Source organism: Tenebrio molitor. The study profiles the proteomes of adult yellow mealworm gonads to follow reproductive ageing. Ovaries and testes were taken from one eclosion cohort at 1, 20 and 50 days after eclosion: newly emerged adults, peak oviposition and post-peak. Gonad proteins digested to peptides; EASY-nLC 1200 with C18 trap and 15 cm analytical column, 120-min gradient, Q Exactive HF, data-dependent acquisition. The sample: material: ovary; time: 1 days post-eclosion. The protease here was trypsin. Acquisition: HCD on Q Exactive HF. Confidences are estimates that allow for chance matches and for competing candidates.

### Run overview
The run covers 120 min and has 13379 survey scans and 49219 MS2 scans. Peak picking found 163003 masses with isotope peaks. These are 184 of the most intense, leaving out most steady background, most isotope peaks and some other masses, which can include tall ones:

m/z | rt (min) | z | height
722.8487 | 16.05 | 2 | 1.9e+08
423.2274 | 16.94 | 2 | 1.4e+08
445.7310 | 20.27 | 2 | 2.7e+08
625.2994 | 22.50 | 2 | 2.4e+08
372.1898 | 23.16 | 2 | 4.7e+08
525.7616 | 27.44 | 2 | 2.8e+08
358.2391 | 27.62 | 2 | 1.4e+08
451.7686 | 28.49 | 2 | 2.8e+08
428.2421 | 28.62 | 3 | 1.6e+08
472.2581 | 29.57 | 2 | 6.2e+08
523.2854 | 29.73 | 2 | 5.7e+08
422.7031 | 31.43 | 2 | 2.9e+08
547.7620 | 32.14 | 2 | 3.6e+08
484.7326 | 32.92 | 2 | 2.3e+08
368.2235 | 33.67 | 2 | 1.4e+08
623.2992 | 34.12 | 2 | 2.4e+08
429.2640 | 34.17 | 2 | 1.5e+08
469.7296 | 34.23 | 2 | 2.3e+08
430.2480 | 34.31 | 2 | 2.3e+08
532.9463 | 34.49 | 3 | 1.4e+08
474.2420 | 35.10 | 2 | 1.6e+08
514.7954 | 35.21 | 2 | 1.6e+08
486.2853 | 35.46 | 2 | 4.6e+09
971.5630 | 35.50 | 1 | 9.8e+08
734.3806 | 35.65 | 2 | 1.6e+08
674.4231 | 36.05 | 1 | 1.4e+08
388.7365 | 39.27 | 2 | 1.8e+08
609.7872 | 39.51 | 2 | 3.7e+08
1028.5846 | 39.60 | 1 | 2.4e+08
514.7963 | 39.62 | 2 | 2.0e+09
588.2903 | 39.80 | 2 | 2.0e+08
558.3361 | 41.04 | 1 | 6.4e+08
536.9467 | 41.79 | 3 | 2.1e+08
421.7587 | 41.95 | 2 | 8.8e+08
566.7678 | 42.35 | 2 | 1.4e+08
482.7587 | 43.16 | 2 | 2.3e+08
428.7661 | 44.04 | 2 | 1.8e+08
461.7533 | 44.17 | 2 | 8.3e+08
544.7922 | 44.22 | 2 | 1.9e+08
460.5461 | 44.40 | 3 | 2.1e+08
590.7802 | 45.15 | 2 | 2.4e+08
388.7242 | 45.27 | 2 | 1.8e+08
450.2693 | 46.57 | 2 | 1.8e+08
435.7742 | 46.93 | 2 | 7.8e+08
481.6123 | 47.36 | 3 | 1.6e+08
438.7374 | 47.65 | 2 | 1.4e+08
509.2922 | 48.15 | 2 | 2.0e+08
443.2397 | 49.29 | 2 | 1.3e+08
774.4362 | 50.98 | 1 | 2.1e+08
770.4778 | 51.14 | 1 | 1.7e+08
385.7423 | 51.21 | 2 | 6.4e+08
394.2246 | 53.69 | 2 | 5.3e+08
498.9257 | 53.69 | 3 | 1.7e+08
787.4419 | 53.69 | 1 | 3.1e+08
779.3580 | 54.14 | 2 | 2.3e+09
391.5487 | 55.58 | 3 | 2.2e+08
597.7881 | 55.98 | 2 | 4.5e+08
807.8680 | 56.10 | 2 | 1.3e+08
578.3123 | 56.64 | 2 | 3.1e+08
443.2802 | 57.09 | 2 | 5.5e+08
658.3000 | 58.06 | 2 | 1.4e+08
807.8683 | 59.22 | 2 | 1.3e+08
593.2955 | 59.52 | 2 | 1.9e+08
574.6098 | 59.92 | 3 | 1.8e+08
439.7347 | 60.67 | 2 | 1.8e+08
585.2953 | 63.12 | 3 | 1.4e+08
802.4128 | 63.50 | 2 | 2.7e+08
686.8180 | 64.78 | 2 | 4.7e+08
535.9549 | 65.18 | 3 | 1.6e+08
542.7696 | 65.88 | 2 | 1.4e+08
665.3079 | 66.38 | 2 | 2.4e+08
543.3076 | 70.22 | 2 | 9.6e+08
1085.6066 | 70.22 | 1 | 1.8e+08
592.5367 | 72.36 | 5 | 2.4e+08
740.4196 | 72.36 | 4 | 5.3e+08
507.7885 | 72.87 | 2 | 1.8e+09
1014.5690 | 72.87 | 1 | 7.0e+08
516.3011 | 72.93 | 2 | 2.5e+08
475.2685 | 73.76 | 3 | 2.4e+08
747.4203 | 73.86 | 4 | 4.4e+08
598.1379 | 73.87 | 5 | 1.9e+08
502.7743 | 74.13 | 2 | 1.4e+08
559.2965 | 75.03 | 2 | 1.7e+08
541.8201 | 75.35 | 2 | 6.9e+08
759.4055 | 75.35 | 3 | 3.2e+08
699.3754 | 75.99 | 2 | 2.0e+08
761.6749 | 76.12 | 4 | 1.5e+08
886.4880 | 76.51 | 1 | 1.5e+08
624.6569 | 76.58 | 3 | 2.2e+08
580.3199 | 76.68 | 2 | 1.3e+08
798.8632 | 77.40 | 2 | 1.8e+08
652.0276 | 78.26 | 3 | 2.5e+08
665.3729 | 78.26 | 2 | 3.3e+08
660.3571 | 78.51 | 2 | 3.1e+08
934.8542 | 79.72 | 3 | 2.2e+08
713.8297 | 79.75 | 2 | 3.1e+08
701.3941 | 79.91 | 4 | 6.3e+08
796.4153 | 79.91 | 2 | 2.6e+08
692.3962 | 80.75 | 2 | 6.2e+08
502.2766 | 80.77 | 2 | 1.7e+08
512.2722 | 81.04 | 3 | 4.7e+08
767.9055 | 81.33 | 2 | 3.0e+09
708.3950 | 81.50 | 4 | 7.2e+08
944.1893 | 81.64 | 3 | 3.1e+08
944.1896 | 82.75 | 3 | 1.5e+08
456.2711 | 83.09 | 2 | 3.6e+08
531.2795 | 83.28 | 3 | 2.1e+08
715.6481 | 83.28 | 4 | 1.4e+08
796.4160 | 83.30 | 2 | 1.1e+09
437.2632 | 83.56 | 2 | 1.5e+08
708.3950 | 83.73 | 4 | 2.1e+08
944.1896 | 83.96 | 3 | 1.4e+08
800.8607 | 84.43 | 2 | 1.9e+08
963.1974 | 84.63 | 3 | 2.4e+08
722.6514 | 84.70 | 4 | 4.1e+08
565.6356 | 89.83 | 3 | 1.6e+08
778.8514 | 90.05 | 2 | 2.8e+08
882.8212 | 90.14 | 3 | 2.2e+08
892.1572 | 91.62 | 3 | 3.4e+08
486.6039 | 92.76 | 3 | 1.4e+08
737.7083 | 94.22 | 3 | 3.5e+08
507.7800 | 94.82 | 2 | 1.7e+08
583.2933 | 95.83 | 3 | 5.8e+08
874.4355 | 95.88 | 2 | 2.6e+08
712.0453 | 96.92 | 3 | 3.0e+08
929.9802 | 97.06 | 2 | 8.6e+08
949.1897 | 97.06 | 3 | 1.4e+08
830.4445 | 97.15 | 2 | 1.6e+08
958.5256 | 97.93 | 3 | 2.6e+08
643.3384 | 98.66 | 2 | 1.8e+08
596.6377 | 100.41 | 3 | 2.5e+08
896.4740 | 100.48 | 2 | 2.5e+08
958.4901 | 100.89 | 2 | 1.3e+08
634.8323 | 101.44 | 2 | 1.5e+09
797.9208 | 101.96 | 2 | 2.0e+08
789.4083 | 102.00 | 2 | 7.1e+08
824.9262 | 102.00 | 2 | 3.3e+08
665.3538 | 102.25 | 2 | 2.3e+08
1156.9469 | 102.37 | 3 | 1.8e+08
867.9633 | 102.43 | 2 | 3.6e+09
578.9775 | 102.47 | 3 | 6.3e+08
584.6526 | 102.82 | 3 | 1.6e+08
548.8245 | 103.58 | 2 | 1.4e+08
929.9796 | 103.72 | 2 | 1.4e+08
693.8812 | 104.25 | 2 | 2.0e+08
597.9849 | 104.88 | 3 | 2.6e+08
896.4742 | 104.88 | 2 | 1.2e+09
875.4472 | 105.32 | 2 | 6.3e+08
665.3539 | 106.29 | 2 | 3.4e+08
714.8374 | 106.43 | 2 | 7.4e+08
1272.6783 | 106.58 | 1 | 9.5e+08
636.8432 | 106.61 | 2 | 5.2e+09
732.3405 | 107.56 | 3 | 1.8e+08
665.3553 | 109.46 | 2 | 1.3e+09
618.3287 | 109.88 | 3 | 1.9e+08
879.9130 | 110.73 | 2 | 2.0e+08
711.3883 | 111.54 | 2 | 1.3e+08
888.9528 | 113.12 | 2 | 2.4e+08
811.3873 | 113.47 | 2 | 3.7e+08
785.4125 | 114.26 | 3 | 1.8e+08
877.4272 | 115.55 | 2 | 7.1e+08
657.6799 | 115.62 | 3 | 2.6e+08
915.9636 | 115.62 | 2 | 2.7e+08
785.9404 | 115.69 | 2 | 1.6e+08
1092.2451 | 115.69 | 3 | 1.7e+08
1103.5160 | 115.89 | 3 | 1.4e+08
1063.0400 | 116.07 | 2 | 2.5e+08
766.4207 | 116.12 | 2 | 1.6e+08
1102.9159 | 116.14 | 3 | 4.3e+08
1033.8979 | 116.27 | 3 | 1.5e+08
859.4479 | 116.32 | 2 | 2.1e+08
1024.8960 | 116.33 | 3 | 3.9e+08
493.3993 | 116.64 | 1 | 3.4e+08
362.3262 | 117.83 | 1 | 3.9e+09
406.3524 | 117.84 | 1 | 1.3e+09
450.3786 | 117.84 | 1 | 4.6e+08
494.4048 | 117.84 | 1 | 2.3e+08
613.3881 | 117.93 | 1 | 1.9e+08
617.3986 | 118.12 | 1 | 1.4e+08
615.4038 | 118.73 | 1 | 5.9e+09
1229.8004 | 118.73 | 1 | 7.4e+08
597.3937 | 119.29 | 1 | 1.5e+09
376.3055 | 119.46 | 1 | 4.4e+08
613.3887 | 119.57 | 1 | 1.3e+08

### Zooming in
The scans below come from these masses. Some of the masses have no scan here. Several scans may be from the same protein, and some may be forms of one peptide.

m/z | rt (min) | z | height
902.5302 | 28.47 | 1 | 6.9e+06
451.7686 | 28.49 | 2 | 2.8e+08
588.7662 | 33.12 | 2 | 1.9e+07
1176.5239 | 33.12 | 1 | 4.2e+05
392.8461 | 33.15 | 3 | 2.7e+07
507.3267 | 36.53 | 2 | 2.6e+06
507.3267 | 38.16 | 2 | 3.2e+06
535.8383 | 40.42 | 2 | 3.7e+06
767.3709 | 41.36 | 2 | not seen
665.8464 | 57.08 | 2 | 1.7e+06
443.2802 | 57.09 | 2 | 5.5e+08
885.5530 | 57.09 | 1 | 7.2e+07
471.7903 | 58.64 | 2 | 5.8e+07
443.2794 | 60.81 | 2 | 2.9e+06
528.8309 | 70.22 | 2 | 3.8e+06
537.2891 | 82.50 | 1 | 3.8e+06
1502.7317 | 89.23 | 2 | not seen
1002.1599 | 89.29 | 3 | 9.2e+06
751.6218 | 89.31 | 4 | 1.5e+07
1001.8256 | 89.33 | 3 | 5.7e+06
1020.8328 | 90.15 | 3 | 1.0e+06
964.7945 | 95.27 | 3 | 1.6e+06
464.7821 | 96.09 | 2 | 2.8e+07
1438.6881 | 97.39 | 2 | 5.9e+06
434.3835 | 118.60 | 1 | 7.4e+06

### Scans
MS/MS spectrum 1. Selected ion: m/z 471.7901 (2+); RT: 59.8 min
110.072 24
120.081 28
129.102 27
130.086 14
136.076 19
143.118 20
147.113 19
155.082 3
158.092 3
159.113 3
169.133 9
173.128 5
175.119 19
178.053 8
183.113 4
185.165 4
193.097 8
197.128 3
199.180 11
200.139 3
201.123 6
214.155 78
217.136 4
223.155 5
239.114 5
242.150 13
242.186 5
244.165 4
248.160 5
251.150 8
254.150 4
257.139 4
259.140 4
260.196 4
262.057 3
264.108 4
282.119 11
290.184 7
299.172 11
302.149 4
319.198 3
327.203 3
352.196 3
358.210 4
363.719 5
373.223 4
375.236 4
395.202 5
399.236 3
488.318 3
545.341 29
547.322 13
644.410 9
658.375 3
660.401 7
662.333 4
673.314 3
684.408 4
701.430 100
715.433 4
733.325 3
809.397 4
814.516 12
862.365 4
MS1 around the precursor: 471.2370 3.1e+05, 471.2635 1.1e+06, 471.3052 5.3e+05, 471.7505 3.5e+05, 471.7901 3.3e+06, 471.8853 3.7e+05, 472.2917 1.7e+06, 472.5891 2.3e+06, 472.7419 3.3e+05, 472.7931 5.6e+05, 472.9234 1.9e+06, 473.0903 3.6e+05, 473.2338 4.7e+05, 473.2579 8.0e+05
Ranked matches:
  [+57.0215]-ALGVGLVTR (0.85)
From: Fatty acid-binding protein, muscle (GEV33_010106, A0A8J6HDJ3)
What each peak is: 701.430 (y7), 214.155 (a2), 545.341 (y5), 175.119 (y1), 242.150 (b2), 814.516 (y8), 299.172 (b3), 644.410 (y6), 201.123 (int. VT), 173.128 (int. VT-CO), 684.408 (y7-NH3), 183.113 (int. VT-H2O), 259.140 (y2-NH3), 375.236 (y3), 358.210 (y3-NH3), 327.203 (int. LGVG), 488.318 (y4), 158.092 (y1-NH3)

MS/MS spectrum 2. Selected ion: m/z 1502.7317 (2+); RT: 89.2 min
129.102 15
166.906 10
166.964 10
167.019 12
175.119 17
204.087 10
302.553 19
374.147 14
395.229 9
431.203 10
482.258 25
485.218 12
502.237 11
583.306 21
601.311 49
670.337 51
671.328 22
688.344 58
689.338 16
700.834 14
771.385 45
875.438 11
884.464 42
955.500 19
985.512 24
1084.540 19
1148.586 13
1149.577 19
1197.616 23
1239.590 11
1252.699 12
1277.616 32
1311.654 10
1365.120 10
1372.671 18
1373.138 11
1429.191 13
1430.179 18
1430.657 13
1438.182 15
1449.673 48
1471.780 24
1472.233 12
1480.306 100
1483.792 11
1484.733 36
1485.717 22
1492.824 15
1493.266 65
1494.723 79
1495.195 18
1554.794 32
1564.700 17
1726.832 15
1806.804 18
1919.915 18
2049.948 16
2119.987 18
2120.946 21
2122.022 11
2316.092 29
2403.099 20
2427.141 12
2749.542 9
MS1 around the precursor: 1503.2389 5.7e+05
Ranked matches:
  KMGNAVSPVAELNKDGDEYTLTSTSTFK selected as M+1 (0.99)
From: Fatty acid-binding protein, muscle (GEV33_010106, A0A8J6HDJ3)
What each peak is: 688.344 (b7), 670.337 (y6), 601.311 (b6), 1449.673 (y13), 771.385 (y7), 884.464 (b9), 1277.616 (y11), 1554.794 (b15), 2316.092 (y21), 482.258 (y4), 985.512 (y9), 1197.616 (b12), 671.328 (b7-NH3), 583.306 (y5), 1084.540 (b11), 1149.577 (y21-H2O²⁺), 955.500 (b10), 1372.671 (y26²⁺), 2119.987 (b20), 1806.804 (y16), 1919.915 (y17), 1564.700 (y14), 1438.182 (y27²⁺), 1726.832 (b17), 129.102 (y1-H2O), 374.147 (int. MGNA), 1148.586 (y10), 1429.191 (b27²⁺), 485.218 (b5-NH3), 502.237 (b5), 1311.654 (b13), 431.203 (b4), 395.229 (y3)

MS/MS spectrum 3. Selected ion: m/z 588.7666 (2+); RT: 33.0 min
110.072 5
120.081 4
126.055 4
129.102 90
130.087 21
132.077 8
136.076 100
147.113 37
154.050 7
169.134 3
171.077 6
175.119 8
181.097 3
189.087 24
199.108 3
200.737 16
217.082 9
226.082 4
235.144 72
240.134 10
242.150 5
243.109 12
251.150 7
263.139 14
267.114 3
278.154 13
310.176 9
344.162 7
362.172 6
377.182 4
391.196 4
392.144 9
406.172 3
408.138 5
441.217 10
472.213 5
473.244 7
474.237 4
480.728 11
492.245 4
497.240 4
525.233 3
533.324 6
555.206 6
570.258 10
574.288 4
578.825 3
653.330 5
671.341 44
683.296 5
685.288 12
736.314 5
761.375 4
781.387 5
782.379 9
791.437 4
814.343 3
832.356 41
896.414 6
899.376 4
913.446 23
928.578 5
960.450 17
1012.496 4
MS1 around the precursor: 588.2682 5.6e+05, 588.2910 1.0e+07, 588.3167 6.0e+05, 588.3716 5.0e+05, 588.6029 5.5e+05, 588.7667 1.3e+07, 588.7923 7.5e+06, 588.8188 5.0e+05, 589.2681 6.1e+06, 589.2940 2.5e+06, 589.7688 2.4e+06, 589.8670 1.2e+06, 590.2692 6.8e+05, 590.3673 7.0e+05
Ranked matches:
  SEKFDEYMK (0.99)
From: Fatty acid-binding protein, muscle (GEV33_010106, A0A8J6HDJ3)
What each peak is: 136.076 (Imm-Y), 129.102 (y1-H2O), 832.356 (y6), 147.113 (y1), 189.087 (a2), 130.087 (y1-NH3), 960.450 (y7), 278.154 (y2), 685.288 (y5), 480.728 (y7²⁺), 570.258 (y4), 441.217 (y3), 392.144 (int. FDE), 217.082 (b2), 555.206 (int. FDEY), 472.213 (y7-NH3²⁺), 736.314 (b6), 408.138 (int. DEY), 474.237 (b4-H2O), 120.081 (Imm-F), 899.376 (b7), 391.196 (int. KFD), 492.245 (b4), 814.343 (y6-H2O)
Apparently also in the isolation window: YVNQPTYYK (2+), giving 263.139 (b2), 310.176 (y2), 377.182 (b3), 574.288 (y4), 671.341 (y5), 913.446 (y7)

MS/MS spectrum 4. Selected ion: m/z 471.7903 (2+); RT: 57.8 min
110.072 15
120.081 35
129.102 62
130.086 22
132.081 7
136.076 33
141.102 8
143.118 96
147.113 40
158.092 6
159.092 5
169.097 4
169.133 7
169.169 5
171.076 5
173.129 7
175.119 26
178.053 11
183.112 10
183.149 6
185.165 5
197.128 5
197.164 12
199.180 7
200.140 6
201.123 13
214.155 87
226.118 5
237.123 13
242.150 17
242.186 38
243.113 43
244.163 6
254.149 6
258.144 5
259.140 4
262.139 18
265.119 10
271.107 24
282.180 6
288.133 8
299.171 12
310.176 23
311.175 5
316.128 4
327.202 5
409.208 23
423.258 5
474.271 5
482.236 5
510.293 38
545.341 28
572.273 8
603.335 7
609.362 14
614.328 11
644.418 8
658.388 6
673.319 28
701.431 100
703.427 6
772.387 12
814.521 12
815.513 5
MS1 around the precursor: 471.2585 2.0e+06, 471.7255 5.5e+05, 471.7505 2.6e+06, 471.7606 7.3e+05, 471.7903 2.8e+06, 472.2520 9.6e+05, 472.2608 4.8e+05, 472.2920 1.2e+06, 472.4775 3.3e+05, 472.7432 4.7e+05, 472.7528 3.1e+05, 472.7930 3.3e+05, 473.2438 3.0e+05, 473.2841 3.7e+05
Same precursor as scan 1, but 2 min earlier. Recurring here: scan 1's b2, b3, y1, y5, y7 and y8.
Ranked matches:
  [+57.0215]-ALGVGLVTR (0.80)
From: Fatty acid-binding protein, muscle (GEV33_010106, A0A8J6HDJ3), if the peptide is right
What each peak is: 701.431 (y7), 214.155 (a2), 545.341 (y5), 175.119 (y1), 242.150 (b2), 814.521 (y8), 299.171 (b3), 158.092 (y1-NH3), 327.202 (int. LGVG), 259.140 (y2-NH3)

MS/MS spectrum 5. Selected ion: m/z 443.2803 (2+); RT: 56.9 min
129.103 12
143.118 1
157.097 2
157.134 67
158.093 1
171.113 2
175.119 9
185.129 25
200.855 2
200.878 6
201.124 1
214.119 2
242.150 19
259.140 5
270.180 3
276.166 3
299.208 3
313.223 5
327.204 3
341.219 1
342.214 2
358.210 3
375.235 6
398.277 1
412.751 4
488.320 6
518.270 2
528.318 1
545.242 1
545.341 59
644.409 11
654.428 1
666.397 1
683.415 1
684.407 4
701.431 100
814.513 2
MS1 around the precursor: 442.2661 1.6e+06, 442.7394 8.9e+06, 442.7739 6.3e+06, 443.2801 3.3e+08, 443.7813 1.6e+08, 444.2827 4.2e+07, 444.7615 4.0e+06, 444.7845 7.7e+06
Against scan 1, this peptide measures about 57.02 Da lighter. Shared peaks include scan 1's y1, y3, y4, y5, y6, y7 and y8. Moved by the same mass: scan 1's b2 to 185.129, b3 to 242.150.
Ranked matches:
  ALGVGLVTR (0.99)
From: Fatty acid-binding protein, muscle (GEV33_010106, A0A8J6HDJ3)
What each peak is: 701.431 (y7), 157.134 (a2), 545.341 (y5), 185.129 (b2), 242.150 (b3), 129.103 (int. GV-CO), 644.409 (y6), 175.119 (y1), 488.320 (y4), 375.235 (y3), 313.223 (a4), 259.140 (y2-NH3), 684.407 (y7-NH3), 276.166 (y2), 327.204 (int. LGVG), 358.210 (y3-NH3), 270.180 (int. LGV), 157.097 (int. GV), 171.113 (int. LG), 214.119 (int. GVG), 814.513 (y8), 342.214 (y7-H2O²⁺), 683.415 (y7-H2O), 158.093 (y1-NH3), 341.219 (b4), 528.318 (y5-NH3), 201.124 (int. VT), 143.118 (int. LG-CO)

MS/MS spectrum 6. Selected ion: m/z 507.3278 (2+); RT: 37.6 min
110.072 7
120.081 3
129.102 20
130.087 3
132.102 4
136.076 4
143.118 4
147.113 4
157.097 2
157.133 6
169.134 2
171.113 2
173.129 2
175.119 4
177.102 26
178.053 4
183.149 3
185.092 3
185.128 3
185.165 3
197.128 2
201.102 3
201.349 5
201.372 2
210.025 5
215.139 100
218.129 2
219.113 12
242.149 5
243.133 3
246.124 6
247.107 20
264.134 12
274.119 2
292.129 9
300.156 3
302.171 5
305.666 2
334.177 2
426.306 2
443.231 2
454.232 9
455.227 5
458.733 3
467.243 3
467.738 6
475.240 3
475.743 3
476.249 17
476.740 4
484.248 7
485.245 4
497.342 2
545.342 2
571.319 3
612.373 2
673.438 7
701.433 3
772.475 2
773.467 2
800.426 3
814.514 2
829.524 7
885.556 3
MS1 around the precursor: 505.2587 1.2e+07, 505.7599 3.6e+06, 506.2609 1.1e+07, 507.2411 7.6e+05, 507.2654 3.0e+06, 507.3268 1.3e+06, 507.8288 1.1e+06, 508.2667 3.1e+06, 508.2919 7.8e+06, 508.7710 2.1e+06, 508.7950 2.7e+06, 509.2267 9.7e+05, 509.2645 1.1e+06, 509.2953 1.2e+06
Compared with scan 5, this peptide measures about 128.10 Da heavier. Recurring here: that scan's b2 and b3. Shifted by that mass: scan 5's y5 to 673.438 (y6 here), y7 to 829.524 (y8 here).
Ranked matches:
  ALGVGLVTRK (0.50)
From: Fatty acid-binding protein, muscle (GEV33_010106, A0A8J6HDJ3), if the peptide is right
What each peak is: 129.102 (y1-H2O), 673.438 (y6), 829.524 (y8), 157.133 (a2), 242.149 (b3), 147.113 (y1), 185.128 (b2), 130.087 (y1-NH3)

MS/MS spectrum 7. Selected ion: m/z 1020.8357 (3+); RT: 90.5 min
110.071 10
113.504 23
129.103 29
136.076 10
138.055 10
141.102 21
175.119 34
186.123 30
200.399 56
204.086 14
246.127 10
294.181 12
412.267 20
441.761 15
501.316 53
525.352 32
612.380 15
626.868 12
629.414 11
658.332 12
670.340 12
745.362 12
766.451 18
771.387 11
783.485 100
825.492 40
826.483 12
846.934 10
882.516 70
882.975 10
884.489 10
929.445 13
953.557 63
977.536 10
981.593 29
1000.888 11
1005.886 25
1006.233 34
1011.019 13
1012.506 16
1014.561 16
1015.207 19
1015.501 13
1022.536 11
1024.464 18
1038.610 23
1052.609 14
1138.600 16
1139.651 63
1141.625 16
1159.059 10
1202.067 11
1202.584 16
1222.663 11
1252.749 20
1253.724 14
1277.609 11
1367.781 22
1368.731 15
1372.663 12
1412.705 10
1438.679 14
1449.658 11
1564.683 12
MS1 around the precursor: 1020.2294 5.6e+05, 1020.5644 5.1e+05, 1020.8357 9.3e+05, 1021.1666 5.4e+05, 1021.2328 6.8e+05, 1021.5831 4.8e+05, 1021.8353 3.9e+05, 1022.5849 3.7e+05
Ranked matches:
  [+57.0215]-KMGNAVSPVAELNKDGDEYTLTSTSTFK (0.25)
  K[+57.0215]MGNAVSPVAELNKDGDEYTLTSTSTFK (0.05)
  KM[+57.0215]GNAVSPVAELNKDGDEYTLTSTSTFK (0.05)
Localization is not certain.
From: Fatty acid-binding protein, muscle (GEV33_010106, A0A8J6HDJ3), if the peptide is right
What each peak is (best match): 186.123 (b1), 129.103 (y1-H2O), 1012.506 (b10), 1564.683 (y14), 658.332 (b6), 1372.663 (y26²⁺), 294.181 (y2), 745.362 (b7), 670.340 (y6), 1277.609 (y11), 771.387 (y7), 1202.067 (y22²⁺), 1449.658 (y13), 136.076 (Imm-Y), 884.489 (y8)

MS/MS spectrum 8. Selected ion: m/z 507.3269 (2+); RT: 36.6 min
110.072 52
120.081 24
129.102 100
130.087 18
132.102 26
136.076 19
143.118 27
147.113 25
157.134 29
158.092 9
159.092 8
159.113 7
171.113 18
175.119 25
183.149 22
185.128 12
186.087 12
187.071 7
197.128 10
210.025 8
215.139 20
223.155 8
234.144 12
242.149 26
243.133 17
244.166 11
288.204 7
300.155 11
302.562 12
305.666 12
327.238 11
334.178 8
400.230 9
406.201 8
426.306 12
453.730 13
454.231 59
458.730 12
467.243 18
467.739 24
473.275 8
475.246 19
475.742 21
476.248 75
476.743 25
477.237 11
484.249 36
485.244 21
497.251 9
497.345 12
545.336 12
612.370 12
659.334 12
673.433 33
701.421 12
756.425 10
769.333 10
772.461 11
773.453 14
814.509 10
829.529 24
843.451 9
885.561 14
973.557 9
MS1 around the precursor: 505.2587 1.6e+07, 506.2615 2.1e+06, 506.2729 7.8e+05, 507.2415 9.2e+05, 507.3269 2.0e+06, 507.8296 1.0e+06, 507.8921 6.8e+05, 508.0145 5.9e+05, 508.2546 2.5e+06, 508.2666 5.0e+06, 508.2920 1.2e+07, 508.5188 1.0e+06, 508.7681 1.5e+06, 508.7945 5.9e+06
Against scan 5, the neutral mass is about 128.09 Da heavier. Shared peaks include that scan's b2 and b3. Moved by the same mass: that scan's y5 to 673.433 (y6 here), y7 to 829.529 (y8 here).
Ranked matches:
  ALGVGLVTRK (0.50)
From: Fatty acid-binding protein, muscle (GEV33_010106, A0A8J6HDJ3), if the peptide is right
What each peak is: 129.102 (y1-H2O), 673.433 (y6), 157.134 (a2), 242.149 (b3), 147.113 (y1), 829.529 (y8), 130.087 (y1-NH3), 185.128 (b2)

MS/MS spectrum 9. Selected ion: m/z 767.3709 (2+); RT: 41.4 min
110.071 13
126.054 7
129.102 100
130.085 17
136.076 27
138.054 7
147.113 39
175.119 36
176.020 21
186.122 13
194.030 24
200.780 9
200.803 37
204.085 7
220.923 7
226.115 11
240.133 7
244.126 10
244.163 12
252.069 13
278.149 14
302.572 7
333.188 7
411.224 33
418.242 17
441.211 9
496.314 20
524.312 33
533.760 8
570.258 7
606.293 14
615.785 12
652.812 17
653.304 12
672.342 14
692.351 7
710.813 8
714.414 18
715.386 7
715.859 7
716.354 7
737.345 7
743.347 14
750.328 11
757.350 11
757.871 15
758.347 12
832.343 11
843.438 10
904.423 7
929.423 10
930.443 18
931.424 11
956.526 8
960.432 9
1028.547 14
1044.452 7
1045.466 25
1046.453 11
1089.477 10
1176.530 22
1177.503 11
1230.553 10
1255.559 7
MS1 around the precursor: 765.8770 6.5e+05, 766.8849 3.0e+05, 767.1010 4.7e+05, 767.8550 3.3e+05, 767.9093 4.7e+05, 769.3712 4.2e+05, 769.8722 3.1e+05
Ranked matches:
  LDKSEKFDEYMK selected as M+1 (0.99)
From: Fatty acid-binding protein, muscle (GEV33_010106, A0A8J6HDJ3)
What each peak is: 147.113 (y1), 136.076 (Imm-Y), 1176.530 (y9), 652.812 (y10²⁺), 130.085 (y1-NH3), 757.871 (prec-H2O²⁺), 278.149 (y2), 758.347 (prec-NH3²⁺), 832.343 (y6), 1089.477 (y8), 441.211 (y3), 960.432 (y7), 570.258 (y4), 1255.559 (b10)

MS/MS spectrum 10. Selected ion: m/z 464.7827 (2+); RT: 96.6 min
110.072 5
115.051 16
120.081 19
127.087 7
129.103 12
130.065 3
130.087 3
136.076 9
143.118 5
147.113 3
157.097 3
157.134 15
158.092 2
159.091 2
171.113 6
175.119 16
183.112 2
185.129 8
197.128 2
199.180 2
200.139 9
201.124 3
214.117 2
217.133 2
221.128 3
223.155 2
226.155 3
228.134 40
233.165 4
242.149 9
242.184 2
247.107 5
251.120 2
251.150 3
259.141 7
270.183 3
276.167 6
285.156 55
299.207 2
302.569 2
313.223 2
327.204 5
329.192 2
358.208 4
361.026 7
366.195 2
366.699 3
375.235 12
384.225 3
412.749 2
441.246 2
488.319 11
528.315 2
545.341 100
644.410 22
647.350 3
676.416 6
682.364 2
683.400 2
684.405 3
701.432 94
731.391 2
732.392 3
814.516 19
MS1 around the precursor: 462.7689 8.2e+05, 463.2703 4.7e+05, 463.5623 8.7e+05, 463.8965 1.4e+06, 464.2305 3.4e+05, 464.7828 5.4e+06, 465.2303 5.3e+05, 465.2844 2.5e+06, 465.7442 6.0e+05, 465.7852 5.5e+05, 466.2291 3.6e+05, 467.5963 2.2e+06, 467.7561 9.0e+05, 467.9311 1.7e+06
Relative to scan 1, this peptide measures about 14.01 Da lighter. The peaks in common include scan 1's y1, y3, y4, y5, y6, y7 and y8. Moved by the same mass: that scan's b2 to 228.134, b3 to 285.156.
Ranked matches:
  [+43.0058]-ALGVGLVTR (0.90)
From: Fatty acid-binding protein, muscle (GEV33_010106, A0A8J6HDJ3)
What each peak is: 545.341 (y5), 701.432 (y7), 285.156 (b3), 228.134 (b2), 644.410 (y6), 814.516 (y8), 175.119 (y1), 115.051 (b1), 375.235 (y3), 129.103 (int. GV-CO), 488.319 (y4), 200.139 (a2), 259.141 (y2-NH3), 171.113 (int. LG), 276.167 (y2), 143.118 (int. LG-CO), 327.204 (int. LGVG), 358.208 (y3-NH3), 157.097 (int. GV), 384.225 (b4), 684.405 (y7-NH3), 270.183 (int. LGV), 201.124 (int. VT), 158.092 (y1-NH3), 441.246 (b5), 528.315 (y5-NH3), 183.112 (int. VT-H2O), 214.117 (int. GVG)

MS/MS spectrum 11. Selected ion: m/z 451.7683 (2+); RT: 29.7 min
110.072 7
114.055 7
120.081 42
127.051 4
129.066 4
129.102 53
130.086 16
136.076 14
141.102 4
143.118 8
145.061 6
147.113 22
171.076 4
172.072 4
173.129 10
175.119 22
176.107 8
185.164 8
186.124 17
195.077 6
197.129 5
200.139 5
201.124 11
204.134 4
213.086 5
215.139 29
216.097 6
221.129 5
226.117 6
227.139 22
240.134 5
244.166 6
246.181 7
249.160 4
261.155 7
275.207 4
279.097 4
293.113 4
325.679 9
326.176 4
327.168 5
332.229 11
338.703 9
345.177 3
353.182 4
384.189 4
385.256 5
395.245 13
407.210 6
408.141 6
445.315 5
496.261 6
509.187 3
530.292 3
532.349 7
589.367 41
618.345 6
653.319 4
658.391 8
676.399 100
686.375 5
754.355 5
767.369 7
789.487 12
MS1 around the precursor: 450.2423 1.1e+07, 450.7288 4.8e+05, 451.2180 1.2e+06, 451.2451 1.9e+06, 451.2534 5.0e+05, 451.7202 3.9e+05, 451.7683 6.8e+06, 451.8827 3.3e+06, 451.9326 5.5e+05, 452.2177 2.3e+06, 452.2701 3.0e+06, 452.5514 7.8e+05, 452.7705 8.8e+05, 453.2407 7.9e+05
Ranked matches:
  [+42.0106]-ALSGSLGKK (0.99)
From: Fatty acid-binding protein, muscle (GEV33_010106, A0A8J6HDJ3)
What each peak is: 676.399 (y7), 129.102 (y1-H2O), 589.367 (y6), 147.113 (y1), 227.139 (b2), 186.124 (int. GK), 130.086 (y1-NH3), 395.245 (y8²⁺), 789.487 (y8), 332.229 (y3), 201.124 (int. LS), 173.129 (int. LS-CO), 338.703 (y7²⁺), 658.391 (y7-H2O), 532.349 (y5), 114.055 (b1), 145.061 (int. SG), 445.315 (y4), 275.207 (y2), 353.182 (b4-H2O), 127.051 (int. SG-H2O), 345.177 (int. LSGS)

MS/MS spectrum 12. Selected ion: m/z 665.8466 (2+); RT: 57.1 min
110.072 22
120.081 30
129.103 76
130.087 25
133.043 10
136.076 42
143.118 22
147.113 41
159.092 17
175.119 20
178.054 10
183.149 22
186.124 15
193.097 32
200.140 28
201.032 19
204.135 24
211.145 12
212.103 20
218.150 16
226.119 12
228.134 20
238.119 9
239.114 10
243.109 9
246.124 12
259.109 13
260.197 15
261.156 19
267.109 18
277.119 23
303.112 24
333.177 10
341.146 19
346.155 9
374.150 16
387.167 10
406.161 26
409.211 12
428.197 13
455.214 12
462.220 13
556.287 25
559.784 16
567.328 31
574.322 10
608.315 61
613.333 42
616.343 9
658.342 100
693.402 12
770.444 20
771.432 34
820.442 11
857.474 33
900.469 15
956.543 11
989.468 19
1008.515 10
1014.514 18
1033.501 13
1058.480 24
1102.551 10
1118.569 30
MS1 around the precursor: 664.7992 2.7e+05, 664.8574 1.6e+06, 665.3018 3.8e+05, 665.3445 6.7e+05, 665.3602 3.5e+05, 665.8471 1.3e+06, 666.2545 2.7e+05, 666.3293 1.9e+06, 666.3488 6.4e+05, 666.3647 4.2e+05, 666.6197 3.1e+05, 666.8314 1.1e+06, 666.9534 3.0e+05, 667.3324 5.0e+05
Ranked matches:
  MGNAVSPVAELNK selected as M+1 (0.99)
From: Fatty acid-binding protein, muscle (GEV33_010106, A0A8J6HDJ3)
What each peak is: 129.103 (y1-H2O), 147.113 (y1), 857.474 (y8), 130.087 (y1-NH3), 303.112 (b3), 770.444 (y7), 261.156 (y2), 374.150 (b4), 956.543 (y9), 574.322 (y5), 346.155 (a4)

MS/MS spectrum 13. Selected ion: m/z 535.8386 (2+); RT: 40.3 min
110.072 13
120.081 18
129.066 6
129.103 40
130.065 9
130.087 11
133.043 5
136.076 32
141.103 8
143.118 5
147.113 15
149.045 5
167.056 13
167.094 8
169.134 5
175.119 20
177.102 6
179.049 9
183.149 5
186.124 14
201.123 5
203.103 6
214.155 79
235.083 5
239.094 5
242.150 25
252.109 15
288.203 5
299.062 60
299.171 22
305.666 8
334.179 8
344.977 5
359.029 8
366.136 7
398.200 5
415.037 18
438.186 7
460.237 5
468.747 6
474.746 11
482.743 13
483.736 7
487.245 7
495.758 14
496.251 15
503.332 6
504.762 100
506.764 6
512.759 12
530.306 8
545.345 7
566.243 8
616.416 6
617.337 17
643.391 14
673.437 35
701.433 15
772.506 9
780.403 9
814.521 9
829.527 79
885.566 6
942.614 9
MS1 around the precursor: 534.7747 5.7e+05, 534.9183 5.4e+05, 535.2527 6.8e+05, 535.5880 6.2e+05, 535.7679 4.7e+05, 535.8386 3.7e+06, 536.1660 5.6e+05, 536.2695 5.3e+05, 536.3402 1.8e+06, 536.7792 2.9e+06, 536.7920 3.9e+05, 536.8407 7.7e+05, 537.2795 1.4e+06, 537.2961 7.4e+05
Against scan 1, the neutral mass is about 128.10 Da heavier. Shared peaks include scan 1's b2 and b3. Moved by the same mass: scan 1's y3 to 503.332 (y4 here), y4 to 616.416 (y5 here), y5 to 673.437 (y6 here), y6 to 772.506 (y7 here), y7 to 829.527 (y8 here).
Ranked matches:
  [+57.0215]-ALGVGLVTRK (0.85)
From: Fatty acid-binding protein, muscle (GEV33_010106, A0A8J6HDJ3)
What each peak is: 214.155 (a2), 829.527 (y8), 129.103 (y1-H2O), 673.437 (y6), 242.150 (b2), 299.171 (b3), 147.113 (y1), 130.087 (y1-NH3), 772.506 (y7), 942.614 (y9), 503.332 (y4), 129.066 (b1), 616.416 (y5)

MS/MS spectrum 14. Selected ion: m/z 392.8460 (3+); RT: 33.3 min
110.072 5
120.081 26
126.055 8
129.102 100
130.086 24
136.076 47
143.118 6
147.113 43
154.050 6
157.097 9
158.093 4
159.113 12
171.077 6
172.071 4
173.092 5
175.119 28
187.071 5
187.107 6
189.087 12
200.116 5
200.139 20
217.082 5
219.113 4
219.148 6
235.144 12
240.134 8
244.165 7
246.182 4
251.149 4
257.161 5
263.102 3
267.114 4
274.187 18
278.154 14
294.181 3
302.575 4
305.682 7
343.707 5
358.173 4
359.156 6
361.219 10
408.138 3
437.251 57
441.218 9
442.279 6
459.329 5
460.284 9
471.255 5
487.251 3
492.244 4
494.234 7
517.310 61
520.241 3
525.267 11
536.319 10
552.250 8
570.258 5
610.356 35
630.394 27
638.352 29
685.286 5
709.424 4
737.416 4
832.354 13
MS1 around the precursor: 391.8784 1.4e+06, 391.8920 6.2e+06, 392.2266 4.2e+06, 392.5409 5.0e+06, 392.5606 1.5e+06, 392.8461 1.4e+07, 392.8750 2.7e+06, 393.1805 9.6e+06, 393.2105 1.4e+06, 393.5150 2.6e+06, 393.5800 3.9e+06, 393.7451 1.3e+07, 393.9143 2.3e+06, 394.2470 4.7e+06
The same neutral mass as scan 3, in a different charge state and at about the same time. Recurring here: that scan's b2, b4, y1, y2, y3, y4, y5 and y6.
Ranked matches:
  SEKFDEYMK (0.99)
From: Fatty acid-binding protein, muscle (GEV33_010106, A0A8J6HDJ3)
What each peak is: 129.102 (y1-H2O), 136.076 (Imm-Y), 147.113 (y1), 120.081 (Imm-F), 130.086 (y1-NH3), 278.154 (y2), 832.354 (y6), 189.087 (a2), 441.218 (y3), 552.250 (y4-H2O), 173.092 (b3²⁺), 685.286 (y5), 570.258 (y4), 217.082 (b2), 492.244 (b4), 520.241 (int. EKFD), 408.138 (int. DEY)

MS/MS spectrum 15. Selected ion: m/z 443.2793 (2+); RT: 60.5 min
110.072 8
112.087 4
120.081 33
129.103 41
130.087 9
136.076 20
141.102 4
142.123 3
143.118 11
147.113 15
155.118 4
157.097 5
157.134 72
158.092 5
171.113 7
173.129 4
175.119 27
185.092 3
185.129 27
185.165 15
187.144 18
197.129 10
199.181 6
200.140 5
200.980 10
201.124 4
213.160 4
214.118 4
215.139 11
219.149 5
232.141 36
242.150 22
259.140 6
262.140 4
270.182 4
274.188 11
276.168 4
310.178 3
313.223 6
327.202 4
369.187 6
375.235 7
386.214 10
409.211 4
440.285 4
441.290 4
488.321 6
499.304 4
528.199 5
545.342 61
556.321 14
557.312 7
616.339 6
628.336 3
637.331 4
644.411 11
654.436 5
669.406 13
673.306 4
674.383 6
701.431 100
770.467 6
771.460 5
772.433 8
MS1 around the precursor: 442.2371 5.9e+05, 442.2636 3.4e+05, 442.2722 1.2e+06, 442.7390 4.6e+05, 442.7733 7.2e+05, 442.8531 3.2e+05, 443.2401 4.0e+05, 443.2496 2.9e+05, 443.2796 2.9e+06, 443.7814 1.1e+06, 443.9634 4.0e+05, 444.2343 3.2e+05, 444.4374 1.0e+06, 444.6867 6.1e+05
Same precursor as scan 5, but 4 min later. Shared peaks include scan 5's b3, y1, y2, y3, y4, y5, y6 and y7.
Ranked matches:
  ALGVGLVTR (0.99)
From: Fatty acid-binding protein, muscle (GEV33_010106, A0A8J6HDJ3)
What each peak is: 701.431 (y7), 157.134 (a2), 545.342 (y5), 129.103 (int. GV-CO), 185.129 (b2), 175.119 (y1), 242.150 (b3), 185.165 (int. LV-CO), 644.411 (y6), 143.118 (int. LG-CO), 171.113 (int. LG), 375.235 (y3), 259.140 (y2-NH3), 488.321 (y4), 157.097 (int. GV), 158.092 (y1-NH3), 327.202 (int. LGVG), 276.168 (y2), 214.118 (int. GVG), 213.160 (int. LV), 270.182 (int. LGV), 173.129 (int. VT-CO), 112.087 (Imm-R-NH3), 201.124 (int. VT)

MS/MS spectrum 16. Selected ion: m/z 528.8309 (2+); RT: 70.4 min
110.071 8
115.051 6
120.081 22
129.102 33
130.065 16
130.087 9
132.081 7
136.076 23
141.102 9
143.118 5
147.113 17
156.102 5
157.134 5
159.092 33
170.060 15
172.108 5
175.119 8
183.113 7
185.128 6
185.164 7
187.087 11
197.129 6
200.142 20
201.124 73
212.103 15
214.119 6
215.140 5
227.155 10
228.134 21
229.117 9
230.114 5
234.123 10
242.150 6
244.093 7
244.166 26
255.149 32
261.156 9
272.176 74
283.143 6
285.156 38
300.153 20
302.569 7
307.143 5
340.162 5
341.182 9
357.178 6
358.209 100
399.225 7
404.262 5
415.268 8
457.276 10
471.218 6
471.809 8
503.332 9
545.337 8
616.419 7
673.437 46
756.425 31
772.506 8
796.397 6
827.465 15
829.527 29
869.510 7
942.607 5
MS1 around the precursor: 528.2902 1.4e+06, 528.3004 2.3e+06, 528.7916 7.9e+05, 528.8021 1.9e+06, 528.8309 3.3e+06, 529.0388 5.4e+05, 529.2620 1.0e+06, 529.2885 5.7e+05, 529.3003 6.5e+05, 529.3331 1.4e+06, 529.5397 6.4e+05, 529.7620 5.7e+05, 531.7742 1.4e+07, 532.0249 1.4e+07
Compared with scan 13, this peptide measures about 14.02 Da lighter. The peaks in common include that scan's y1, y4, y5, y6, y7, y8 and y9. Shifted by that mass: that scan's b1 to 115.051, b2 to 228.134, b3 to 285.156.
Ranked matches:
  [+43.0058]-ALGVGLVTRK (0.85)
From: Fatty acid-binding protein, muscle (GEV33_010106, A0A8J6HDJ3)
What each peak is: 673.437 (y6), 285.156 (b3), 129.102 (y1-H2O), 829.527 (y8), 228.134 (b2), 200.142 (a2), 147.113 (y1), 503.332 (y4), 130.087 (y1-NH3), 772.506 (y7), 471.809 (y9²⁺), 415.268 (y8²⁺), 616.419 (y5), 214.119 (int. GVG), 115.051 (b1), 404.262 (y3), 942.607 (y9)

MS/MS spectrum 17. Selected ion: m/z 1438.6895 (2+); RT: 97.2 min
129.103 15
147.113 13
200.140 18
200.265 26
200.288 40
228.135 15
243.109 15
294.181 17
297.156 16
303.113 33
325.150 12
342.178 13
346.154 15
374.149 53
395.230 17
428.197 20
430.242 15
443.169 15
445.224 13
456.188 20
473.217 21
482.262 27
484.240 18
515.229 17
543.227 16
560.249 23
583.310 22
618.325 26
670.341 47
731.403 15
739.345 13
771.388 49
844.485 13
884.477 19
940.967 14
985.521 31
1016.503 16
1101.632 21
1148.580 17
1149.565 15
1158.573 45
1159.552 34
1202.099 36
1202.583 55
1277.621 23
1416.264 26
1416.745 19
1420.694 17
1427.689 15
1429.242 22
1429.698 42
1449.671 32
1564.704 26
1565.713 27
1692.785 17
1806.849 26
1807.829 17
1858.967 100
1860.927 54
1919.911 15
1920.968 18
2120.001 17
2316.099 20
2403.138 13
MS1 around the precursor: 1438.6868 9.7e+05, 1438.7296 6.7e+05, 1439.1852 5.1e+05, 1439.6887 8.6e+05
Ranked matches:
  MGNAVSPVAELNKDGDEYTLTSTSTFK selected as M+1 (0.99)
From: Fatty acid-binding protein, muscle (GEV33_010106, A0A8J6HDJ3)
What each peak is: 374.149 (b4), 771.388 (y7), 670.341 (y6), 1158.573 (y21²⁺), 303.113 (b3), 1449.671 (y13), 985.521 (y9), 482.262 (y4), 1565.713 (y14+i), 1564.704 (y14), 1806.849 (y16), 560.249 (b6), 1277.621 (y11), 583.310 (y5), 473.217 (b5), 456.188 (b5-NH3), 2316.099 (y21), 884.477 (y8), 200.140 (int. LN-CO), 2120.001 (y19), 395.230 (y3), 294.181 (y2), 1692.785 (y15), 1148.580 (y10), 543.227 (b6-NH3), 346.154 (a4), 1919.911 (y17), 1149.565 (y21-H2O²⁺), 129.103 (y1-H2O), 228.135 (int. LN), 243.109 (int. GNA), 445.224 (a5), 147.113 (y1), 2403.138 (y22), 739.345 (b8-NH3), 342.178 (int. GNAV)

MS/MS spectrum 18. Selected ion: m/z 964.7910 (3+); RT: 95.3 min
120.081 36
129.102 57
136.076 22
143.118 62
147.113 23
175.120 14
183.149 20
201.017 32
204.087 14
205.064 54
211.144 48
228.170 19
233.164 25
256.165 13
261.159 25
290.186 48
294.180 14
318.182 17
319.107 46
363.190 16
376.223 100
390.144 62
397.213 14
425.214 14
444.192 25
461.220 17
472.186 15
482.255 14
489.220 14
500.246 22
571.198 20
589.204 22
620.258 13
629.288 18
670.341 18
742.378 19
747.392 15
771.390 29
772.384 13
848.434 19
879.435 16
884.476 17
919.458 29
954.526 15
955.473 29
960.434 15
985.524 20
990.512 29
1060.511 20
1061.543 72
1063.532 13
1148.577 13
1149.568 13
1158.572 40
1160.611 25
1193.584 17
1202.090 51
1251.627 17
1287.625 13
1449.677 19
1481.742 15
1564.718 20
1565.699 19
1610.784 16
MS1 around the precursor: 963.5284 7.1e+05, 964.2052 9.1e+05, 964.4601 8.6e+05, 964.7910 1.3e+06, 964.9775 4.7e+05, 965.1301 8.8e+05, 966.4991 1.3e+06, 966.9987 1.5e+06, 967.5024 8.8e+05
Ranked matches:
  M[+15.9949]GNAVSPVAELNKDGDEYTLTSTSTFK selected as M+1 (0.99)
From: Fatty acid-binding protein, muscle (GEV33_010106, A0A8J6HDJ3)
What each peak is: 390.144 (b4), 129.102 (y1-H2O), 205.064 (b2), 1202.090 (y22²⁺), 319.107 (b3), 1158.572 (y21²⁺), 120.081 (Imm-F), 771.390 (y7), 147.113 (y1), 136.076 (Imm-Y), 985.524 (y9), 1564.718 (y14), 1060.511 (y19²⁺), 1449.677 (y13), 670.341 (y6), 1251.627 (y23²⁺), 884.476 (y8), 461.220 (a5), 1193.584 (y22-NH3²⁺), 472.186 (b5-NH3), 294.180 (y2), 489.220 (b5), 425.214 (b5-CH4SO), 482.255 (y4), 1149.568 (y21-H2O²⁺), 1148.577 (y10)

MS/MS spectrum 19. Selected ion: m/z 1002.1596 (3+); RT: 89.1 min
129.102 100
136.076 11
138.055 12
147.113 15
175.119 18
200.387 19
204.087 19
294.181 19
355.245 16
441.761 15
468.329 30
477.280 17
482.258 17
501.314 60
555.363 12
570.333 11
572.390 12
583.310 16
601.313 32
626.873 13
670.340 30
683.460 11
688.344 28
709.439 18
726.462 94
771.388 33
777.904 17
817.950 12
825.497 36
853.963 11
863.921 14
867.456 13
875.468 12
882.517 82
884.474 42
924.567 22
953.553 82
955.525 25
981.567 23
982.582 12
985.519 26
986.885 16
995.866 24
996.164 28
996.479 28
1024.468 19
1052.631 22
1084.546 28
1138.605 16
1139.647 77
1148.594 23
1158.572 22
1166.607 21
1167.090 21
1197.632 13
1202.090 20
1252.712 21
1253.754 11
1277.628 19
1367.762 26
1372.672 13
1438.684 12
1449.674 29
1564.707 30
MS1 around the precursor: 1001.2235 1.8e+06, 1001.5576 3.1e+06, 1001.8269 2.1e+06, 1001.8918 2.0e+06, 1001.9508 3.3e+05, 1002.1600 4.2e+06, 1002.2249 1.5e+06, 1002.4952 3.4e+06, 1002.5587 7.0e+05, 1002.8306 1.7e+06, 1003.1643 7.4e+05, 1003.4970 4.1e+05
Ranked matches:
  KMGNAVSPVAELNKDGDEYTLTSTSTFK selected as M+1 (0.99)
From: Fatty acid-binding protein, muscle (GEV33_010106, A0A8J6HDJ3)
What each peak is: 129.102 (y1-H2O), 884.474 (b9), 771.388 (y7), 601.313 (b6), 1564.707 (y14), 670.340 (y6), 1449.674 (y13), 1084.546 (b11), 688.344 (b7), 985.519 (y9), 1148.594 (y10), 1158.572 (y21²⁺), 1202.090 (y22²⁺), 1277.628 (y11), 294.181 (y2), 777.904 (b15²⁺), 482.258 (y4), 583.310 (y5), 147.113 (y1), 863.921 (b17²⁺), 1197.632 (b12), 1372.672 (y26²⁺), 136.076 (Imm-Y)

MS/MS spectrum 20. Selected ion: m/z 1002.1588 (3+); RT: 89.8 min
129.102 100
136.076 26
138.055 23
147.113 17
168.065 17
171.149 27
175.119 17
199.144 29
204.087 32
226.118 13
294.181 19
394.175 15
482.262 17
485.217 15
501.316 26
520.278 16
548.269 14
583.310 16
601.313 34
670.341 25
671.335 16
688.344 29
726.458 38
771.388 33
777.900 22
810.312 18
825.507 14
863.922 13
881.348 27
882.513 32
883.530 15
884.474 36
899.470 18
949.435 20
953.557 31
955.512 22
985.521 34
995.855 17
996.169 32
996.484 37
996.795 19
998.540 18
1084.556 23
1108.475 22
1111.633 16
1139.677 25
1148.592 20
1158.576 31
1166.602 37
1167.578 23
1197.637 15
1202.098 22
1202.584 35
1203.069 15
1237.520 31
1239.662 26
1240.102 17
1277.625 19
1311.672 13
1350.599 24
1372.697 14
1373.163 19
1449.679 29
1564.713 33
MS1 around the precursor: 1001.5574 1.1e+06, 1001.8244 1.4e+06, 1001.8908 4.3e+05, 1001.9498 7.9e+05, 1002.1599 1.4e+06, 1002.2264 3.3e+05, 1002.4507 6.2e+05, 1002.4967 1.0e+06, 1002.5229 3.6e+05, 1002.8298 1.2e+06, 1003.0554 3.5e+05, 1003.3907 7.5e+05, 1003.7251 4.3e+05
Ranked matches:
  KMGNAVSPVAELNKDGDEYTLTSTSTFK selected as M+1 (0.99)
From: Fatty acid-binding protein, muscle (GEV33_010106, A0A8J6HDJ3)
What each peak is: 129.102 (y1-H2O), 884.474 (b9), 1202.584 (b23-NH3²⁺), 601.313 (b6), 985.521 (y9), 771.388 (y7), 1564.713 (y14), 996.169 (prec-NH3³⁺), 1158.576 (y21²⁺), 688.344 (b7), 1449.679 (y13), 136.076 (Imm-Y), 670.341 (y6), 1167.578 (b22²⁺), 1084.556 (b11), 1202.098 (y22²⁺), 955.512 (b10), 777.900 (b15²⁺), 1148.592 (y10), 294.181 (y2), 1277.625 (y11), 147.113 (y1), 482.262 (y4), 583.310 (y5), 485.217 (b5-NH3), 1197.637 (b12), 1311.672 (b13), 863.922 (b17²⁺)

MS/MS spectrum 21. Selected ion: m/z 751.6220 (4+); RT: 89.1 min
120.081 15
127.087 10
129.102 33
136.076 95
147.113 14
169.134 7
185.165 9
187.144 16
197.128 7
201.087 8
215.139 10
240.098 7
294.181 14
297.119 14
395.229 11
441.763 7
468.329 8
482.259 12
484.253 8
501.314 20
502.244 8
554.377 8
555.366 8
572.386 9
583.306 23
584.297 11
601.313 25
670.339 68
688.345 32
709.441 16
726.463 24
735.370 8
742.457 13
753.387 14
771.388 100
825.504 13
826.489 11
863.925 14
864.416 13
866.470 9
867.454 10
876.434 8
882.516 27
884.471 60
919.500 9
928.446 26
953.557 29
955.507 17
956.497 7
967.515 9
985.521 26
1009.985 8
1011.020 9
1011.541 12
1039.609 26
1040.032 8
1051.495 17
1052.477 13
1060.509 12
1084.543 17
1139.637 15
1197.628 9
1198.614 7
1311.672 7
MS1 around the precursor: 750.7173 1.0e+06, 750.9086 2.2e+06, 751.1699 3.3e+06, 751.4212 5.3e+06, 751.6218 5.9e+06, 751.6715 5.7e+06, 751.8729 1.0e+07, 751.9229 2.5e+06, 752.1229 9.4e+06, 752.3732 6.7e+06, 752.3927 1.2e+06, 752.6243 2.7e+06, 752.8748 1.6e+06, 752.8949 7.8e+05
Ranked matches:
  KMGNAVSPVAELNKDGDEYTLTSTSTFK (0.99)
From: Fatty acid-binding protein, muscle (GEV33_010106, A0A8J6HDJ3)
What each peak is: 771.388 (y7), 136.076 (Imm-Y), 670.339 (y6), 884.471 (b9), 129.102 (y1-H2O), 688.345 (b7), 928.446 (b18²⁺), 985.521 (y9), 601.313 (b6), 583.306 (y5), 1051.495 (b20-H2O²⁺), 955.507 (b10), 1084.543 (b11), 187.144 (int. TL-CO), 120.081 (Imm-F), 294.181 (y2), 863.925 (b17²⁺), 147.113 (y1), 482.259 (y4), 1060.509 (b20²⁺), 395.229 (y3), 215.139 (int. TL), 1197.628 (b12), 967.515 (y9-H2O), 1009.985 (b19²⁺), 484.253 (y9-H2O²⁺), 201.087 (int. AE), 502.244 (b5), 169.134 (int. PV-CO), 1311.672 (b13), 197.128 (int. PV)

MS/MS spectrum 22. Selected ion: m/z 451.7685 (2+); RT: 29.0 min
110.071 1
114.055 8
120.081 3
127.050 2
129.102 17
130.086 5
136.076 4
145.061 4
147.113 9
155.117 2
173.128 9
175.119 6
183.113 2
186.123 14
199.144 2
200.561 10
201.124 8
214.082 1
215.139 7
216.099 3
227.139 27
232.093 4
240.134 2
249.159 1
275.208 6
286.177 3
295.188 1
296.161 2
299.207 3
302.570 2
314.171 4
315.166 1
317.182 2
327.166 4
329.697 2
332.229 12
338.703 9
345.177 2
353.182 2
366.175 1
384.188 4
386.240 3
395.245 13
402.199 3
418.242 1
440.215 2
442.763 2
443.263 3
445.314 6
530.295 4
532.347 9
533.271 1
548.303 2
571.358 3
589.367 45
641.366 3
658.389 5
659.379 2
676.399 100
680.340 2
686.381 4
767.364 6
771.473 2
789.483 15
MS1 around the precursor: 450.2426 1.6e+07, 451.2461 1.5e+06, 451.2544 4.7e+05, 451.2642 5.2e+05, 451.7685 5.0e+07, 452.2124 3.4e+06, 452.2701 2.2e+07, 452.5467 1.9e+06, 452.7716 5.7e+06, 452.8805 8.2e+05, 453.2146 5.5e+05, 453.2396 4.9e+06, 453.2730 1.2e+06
The same precursor as scan 11. Shared peaks include that scan's y3, y4, y5, y6, y7, y7²⁺, y8 and y8²⁺.
Ranked matches:
  [+42.0106]-ALSGSLGKK (0.99)
From: Fatty acid-binding protein, muscle (GEV33_010106, A0A8J6HDJ3)
What each peak is: 676.399 (y7), 589.367 (y6), 227.139 (b2), 129.102 (y1-H2O), 789.483 (y8), 186.123 (int. GK), 395.245 (y8²⁺), 332.229 (y3), 147.113 (y1), 338.703 (y7²⁺), 173.128 (int. LS-CO), 532.347 (y5), 201.124 (int. LS), 114.055 (b1), 445.314 (y4), 275.208 (y2), 130.086 (y1-NH3), 658.389 (y7-H2O), 145.061 (int. SG), 314.171 (b3), 232.093 (int. SGS), 299.207 (int. LGK), 386.240 (y8-H2O²⁺), 571.358 (y6-H2O), 286.177 (a3), 296.161 (b3-H2O), 771.473 (y8-H2O), 659.379 (y7-NH3), 442.763 (prec-H2O²⁺), 183.113 (int. LS-H2O), 440.215 (b5-H2O), 127.050 (int. SG-H2O), 345.177 (int. LSGS), 353.182 (b4-H2O), 199.144 (a2), 329.697 (y7-H2O²⁺), 295.188 (y6²⁺), 315.166 (int. GSLG), 214.082 (int. SGS-H2O)

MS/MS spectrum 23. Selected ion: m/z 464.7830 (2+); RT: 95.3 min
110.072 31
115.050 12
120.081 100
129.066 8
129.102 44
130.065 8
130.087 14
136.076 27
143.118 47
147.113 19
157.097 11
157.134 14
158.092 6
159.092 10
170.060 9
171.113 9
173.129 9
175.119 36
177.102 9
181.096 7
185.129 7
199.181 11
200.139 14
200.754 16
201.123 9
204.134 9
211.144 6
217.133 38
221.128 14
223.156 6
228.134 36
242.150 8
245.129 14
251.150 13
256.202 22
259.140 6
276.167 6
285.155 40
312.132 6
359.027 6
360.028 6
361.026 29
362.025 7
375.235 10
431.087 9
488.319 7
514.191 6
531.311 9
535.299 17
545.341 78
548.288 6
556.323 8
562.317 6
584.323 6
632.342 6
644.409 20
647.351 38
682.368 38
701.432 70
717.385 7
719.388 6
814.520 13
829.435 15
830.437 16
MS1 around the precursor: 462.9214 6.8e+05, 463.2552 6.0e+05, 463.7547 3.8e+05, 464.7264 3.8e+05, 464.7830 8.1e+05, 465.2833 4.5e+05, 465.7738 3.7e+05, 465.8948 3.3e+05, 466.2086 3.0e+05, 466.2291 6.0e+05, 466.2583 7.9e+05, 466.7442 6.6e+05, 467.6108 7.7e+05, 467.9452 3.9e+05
Same precursor as scan 10. The peaks in common include scan 10's y1, y2, y3, y4, y5, y6, y7 and y8.
Ranked matches:
  [+43.0058]-ALGVGLVTR (0.85)
From: Fatty acid-binding protein, muscle (GEV33_010106, A0A8J6HDJ3)
What each peak is: 545.341 (y5), 701.432 (y7), 285.155 (b3), 228.134 (b2), 175.119 (y1), 644.409 (y6), 200.139 (a2), 814.520 (y8), 115.050 (b1), 375.235 (y3), 488.319 (y4), 158.092 (y1-NH3), 276.167 (y2), 259.140 (y2-NH3)

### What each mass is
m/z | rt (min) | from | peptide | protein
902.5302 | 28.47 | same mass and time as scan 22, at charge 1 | [+42.0106]-ALSGSLGKK | Fatty acid-binding protein, muscle (A0A8J6HDJ3)
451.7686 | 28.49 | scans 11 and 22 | [+42.0106]-ALSGSLGKK | Fatty acid-binding protein, muscle (A0A8J6HDJ3)
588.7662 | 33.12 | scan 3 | SEKFDEYMK | Fatty acid-binding protein, muscle (A0A8J6HDJ3)
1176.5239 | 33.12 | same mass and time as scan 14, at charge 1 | SEKFDEYMK | Fatty acid-binding protein, muscle (A0A8J6HDJ3)
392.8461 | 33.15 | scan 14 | SEKFDEYMK | Fatty acid-binding protein, muscle (A0A8J6HDJ3)
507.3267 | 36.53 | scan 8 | ALGVGLVTRK (uncertain) | Fatty acid-binding protein, muscle (A0A8J6HDJ3), if the peptide is right
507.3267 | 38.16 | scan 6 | ALGVGLVTRK (uncertain) | Fatty acid-binding protein, muscle (A0A8J6HDJ3), if the peptide is right
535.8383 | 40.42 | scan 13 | [+57.0215]-ALGVGLVTRK | Fatty acid-binding protein, muscle (A0A8J6HDJ3)
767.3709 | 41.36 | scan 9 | LDKSEKFDEYMK selected as M+1 | Fatty acid-binding protein, muscle (A0A8J6HDJ3)
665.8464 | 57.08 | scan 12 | MGNAVSPVAELNK selected as M+1 | Fatty acid-binding protein, muscle (A0A8J6HDJ3)
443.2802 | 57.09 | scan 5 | ALGVGLVTR | Fatty acid-binding protein, muscle (A0A8J6HDJ3)
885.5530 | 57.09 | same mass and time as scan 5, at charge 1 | ALGVGLVTR | Fatty acid-binding protein, muscle (A0A8J6HDJ3)
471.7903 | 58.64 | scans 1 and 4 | [+57.0215]-ALGVGLVTR | Fatty acid-binding protein, muscle (A0A8J6HDJ3)
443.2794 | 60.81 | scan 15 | ALGVGLVTR | Fatty acid-binding protein, muscle (A0A8J6HDJ3)
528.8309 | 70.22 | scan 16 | [+43.0058]-ALGVGLVTRK | Fatty acid-binding protein, muscle (A0A8J6HDJ3)
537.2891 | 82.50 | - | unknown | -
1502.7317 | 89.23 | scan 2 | KMGNAVSPVAELNKDGDEYTLTSTSTFK selected as M+1 | Fatty acid-binding protein, muscle (A0A8J6HDJ3)
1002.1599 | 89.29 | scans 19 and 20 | KMGNAVSPVAELNKDGDEYTLTSTSTFK selected as M+1 | Fatty acid-binding protein, muscle (A0A8J6HDJ3)
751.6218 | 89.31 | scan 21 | KMGNAVSPVAELNKDGDEYTLTSTSTFK | Fatty acid-binding protein, muscle (A0A8J6HDJ3)
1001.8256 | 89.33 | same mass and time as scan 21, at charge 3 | KMGNAVSPVAELNKDGDEYTLTSTSTFK | Fatty acid-binding protein, muscle (A0A8J6HDJ3)
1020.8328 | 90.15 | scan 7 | [+57.0215]-KMGNAVSPVAELNKDGDEYTLTSTSTFK (only a guess) | Fatty acid-binding protein, muscle (A0A8J6HDJ3), if the peptide is right
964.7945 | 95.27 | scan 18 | M[+15.9949]GNAVSPVAELNKDGDEYTLTSTSTFK selected as M+1 | Fatty acid-binding protein, muscle (A0A8J6HDJ3)
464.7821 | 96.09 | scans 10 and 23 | [+43.0058]-ALGVGLVTR | Fatty acid-binding protein, muscle (A0A8J6HDJ3)
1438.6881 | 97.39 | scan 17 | MGNAVSPVAELNKDGDEYTLTSTSTFK selected as M+1 | Fatty acid-binding protein, muscle (A0A8J6HDJ3)
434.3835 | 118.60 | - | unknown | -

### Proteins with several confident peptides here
- Scans 1, 2, 3, 5, 9, 10, 11, 12, 13, 14, 15, 16, 17, 18, 19, 20, 21, 22 and 23: 8 peptides of Fatty acid-binding protein, muscle (GEV33_010106, A0A8J6HDJ3). These scans cover residues 2-10 and 13-61 of its 137 residues. Scans 4, 6, 7 and 8 may belong here too.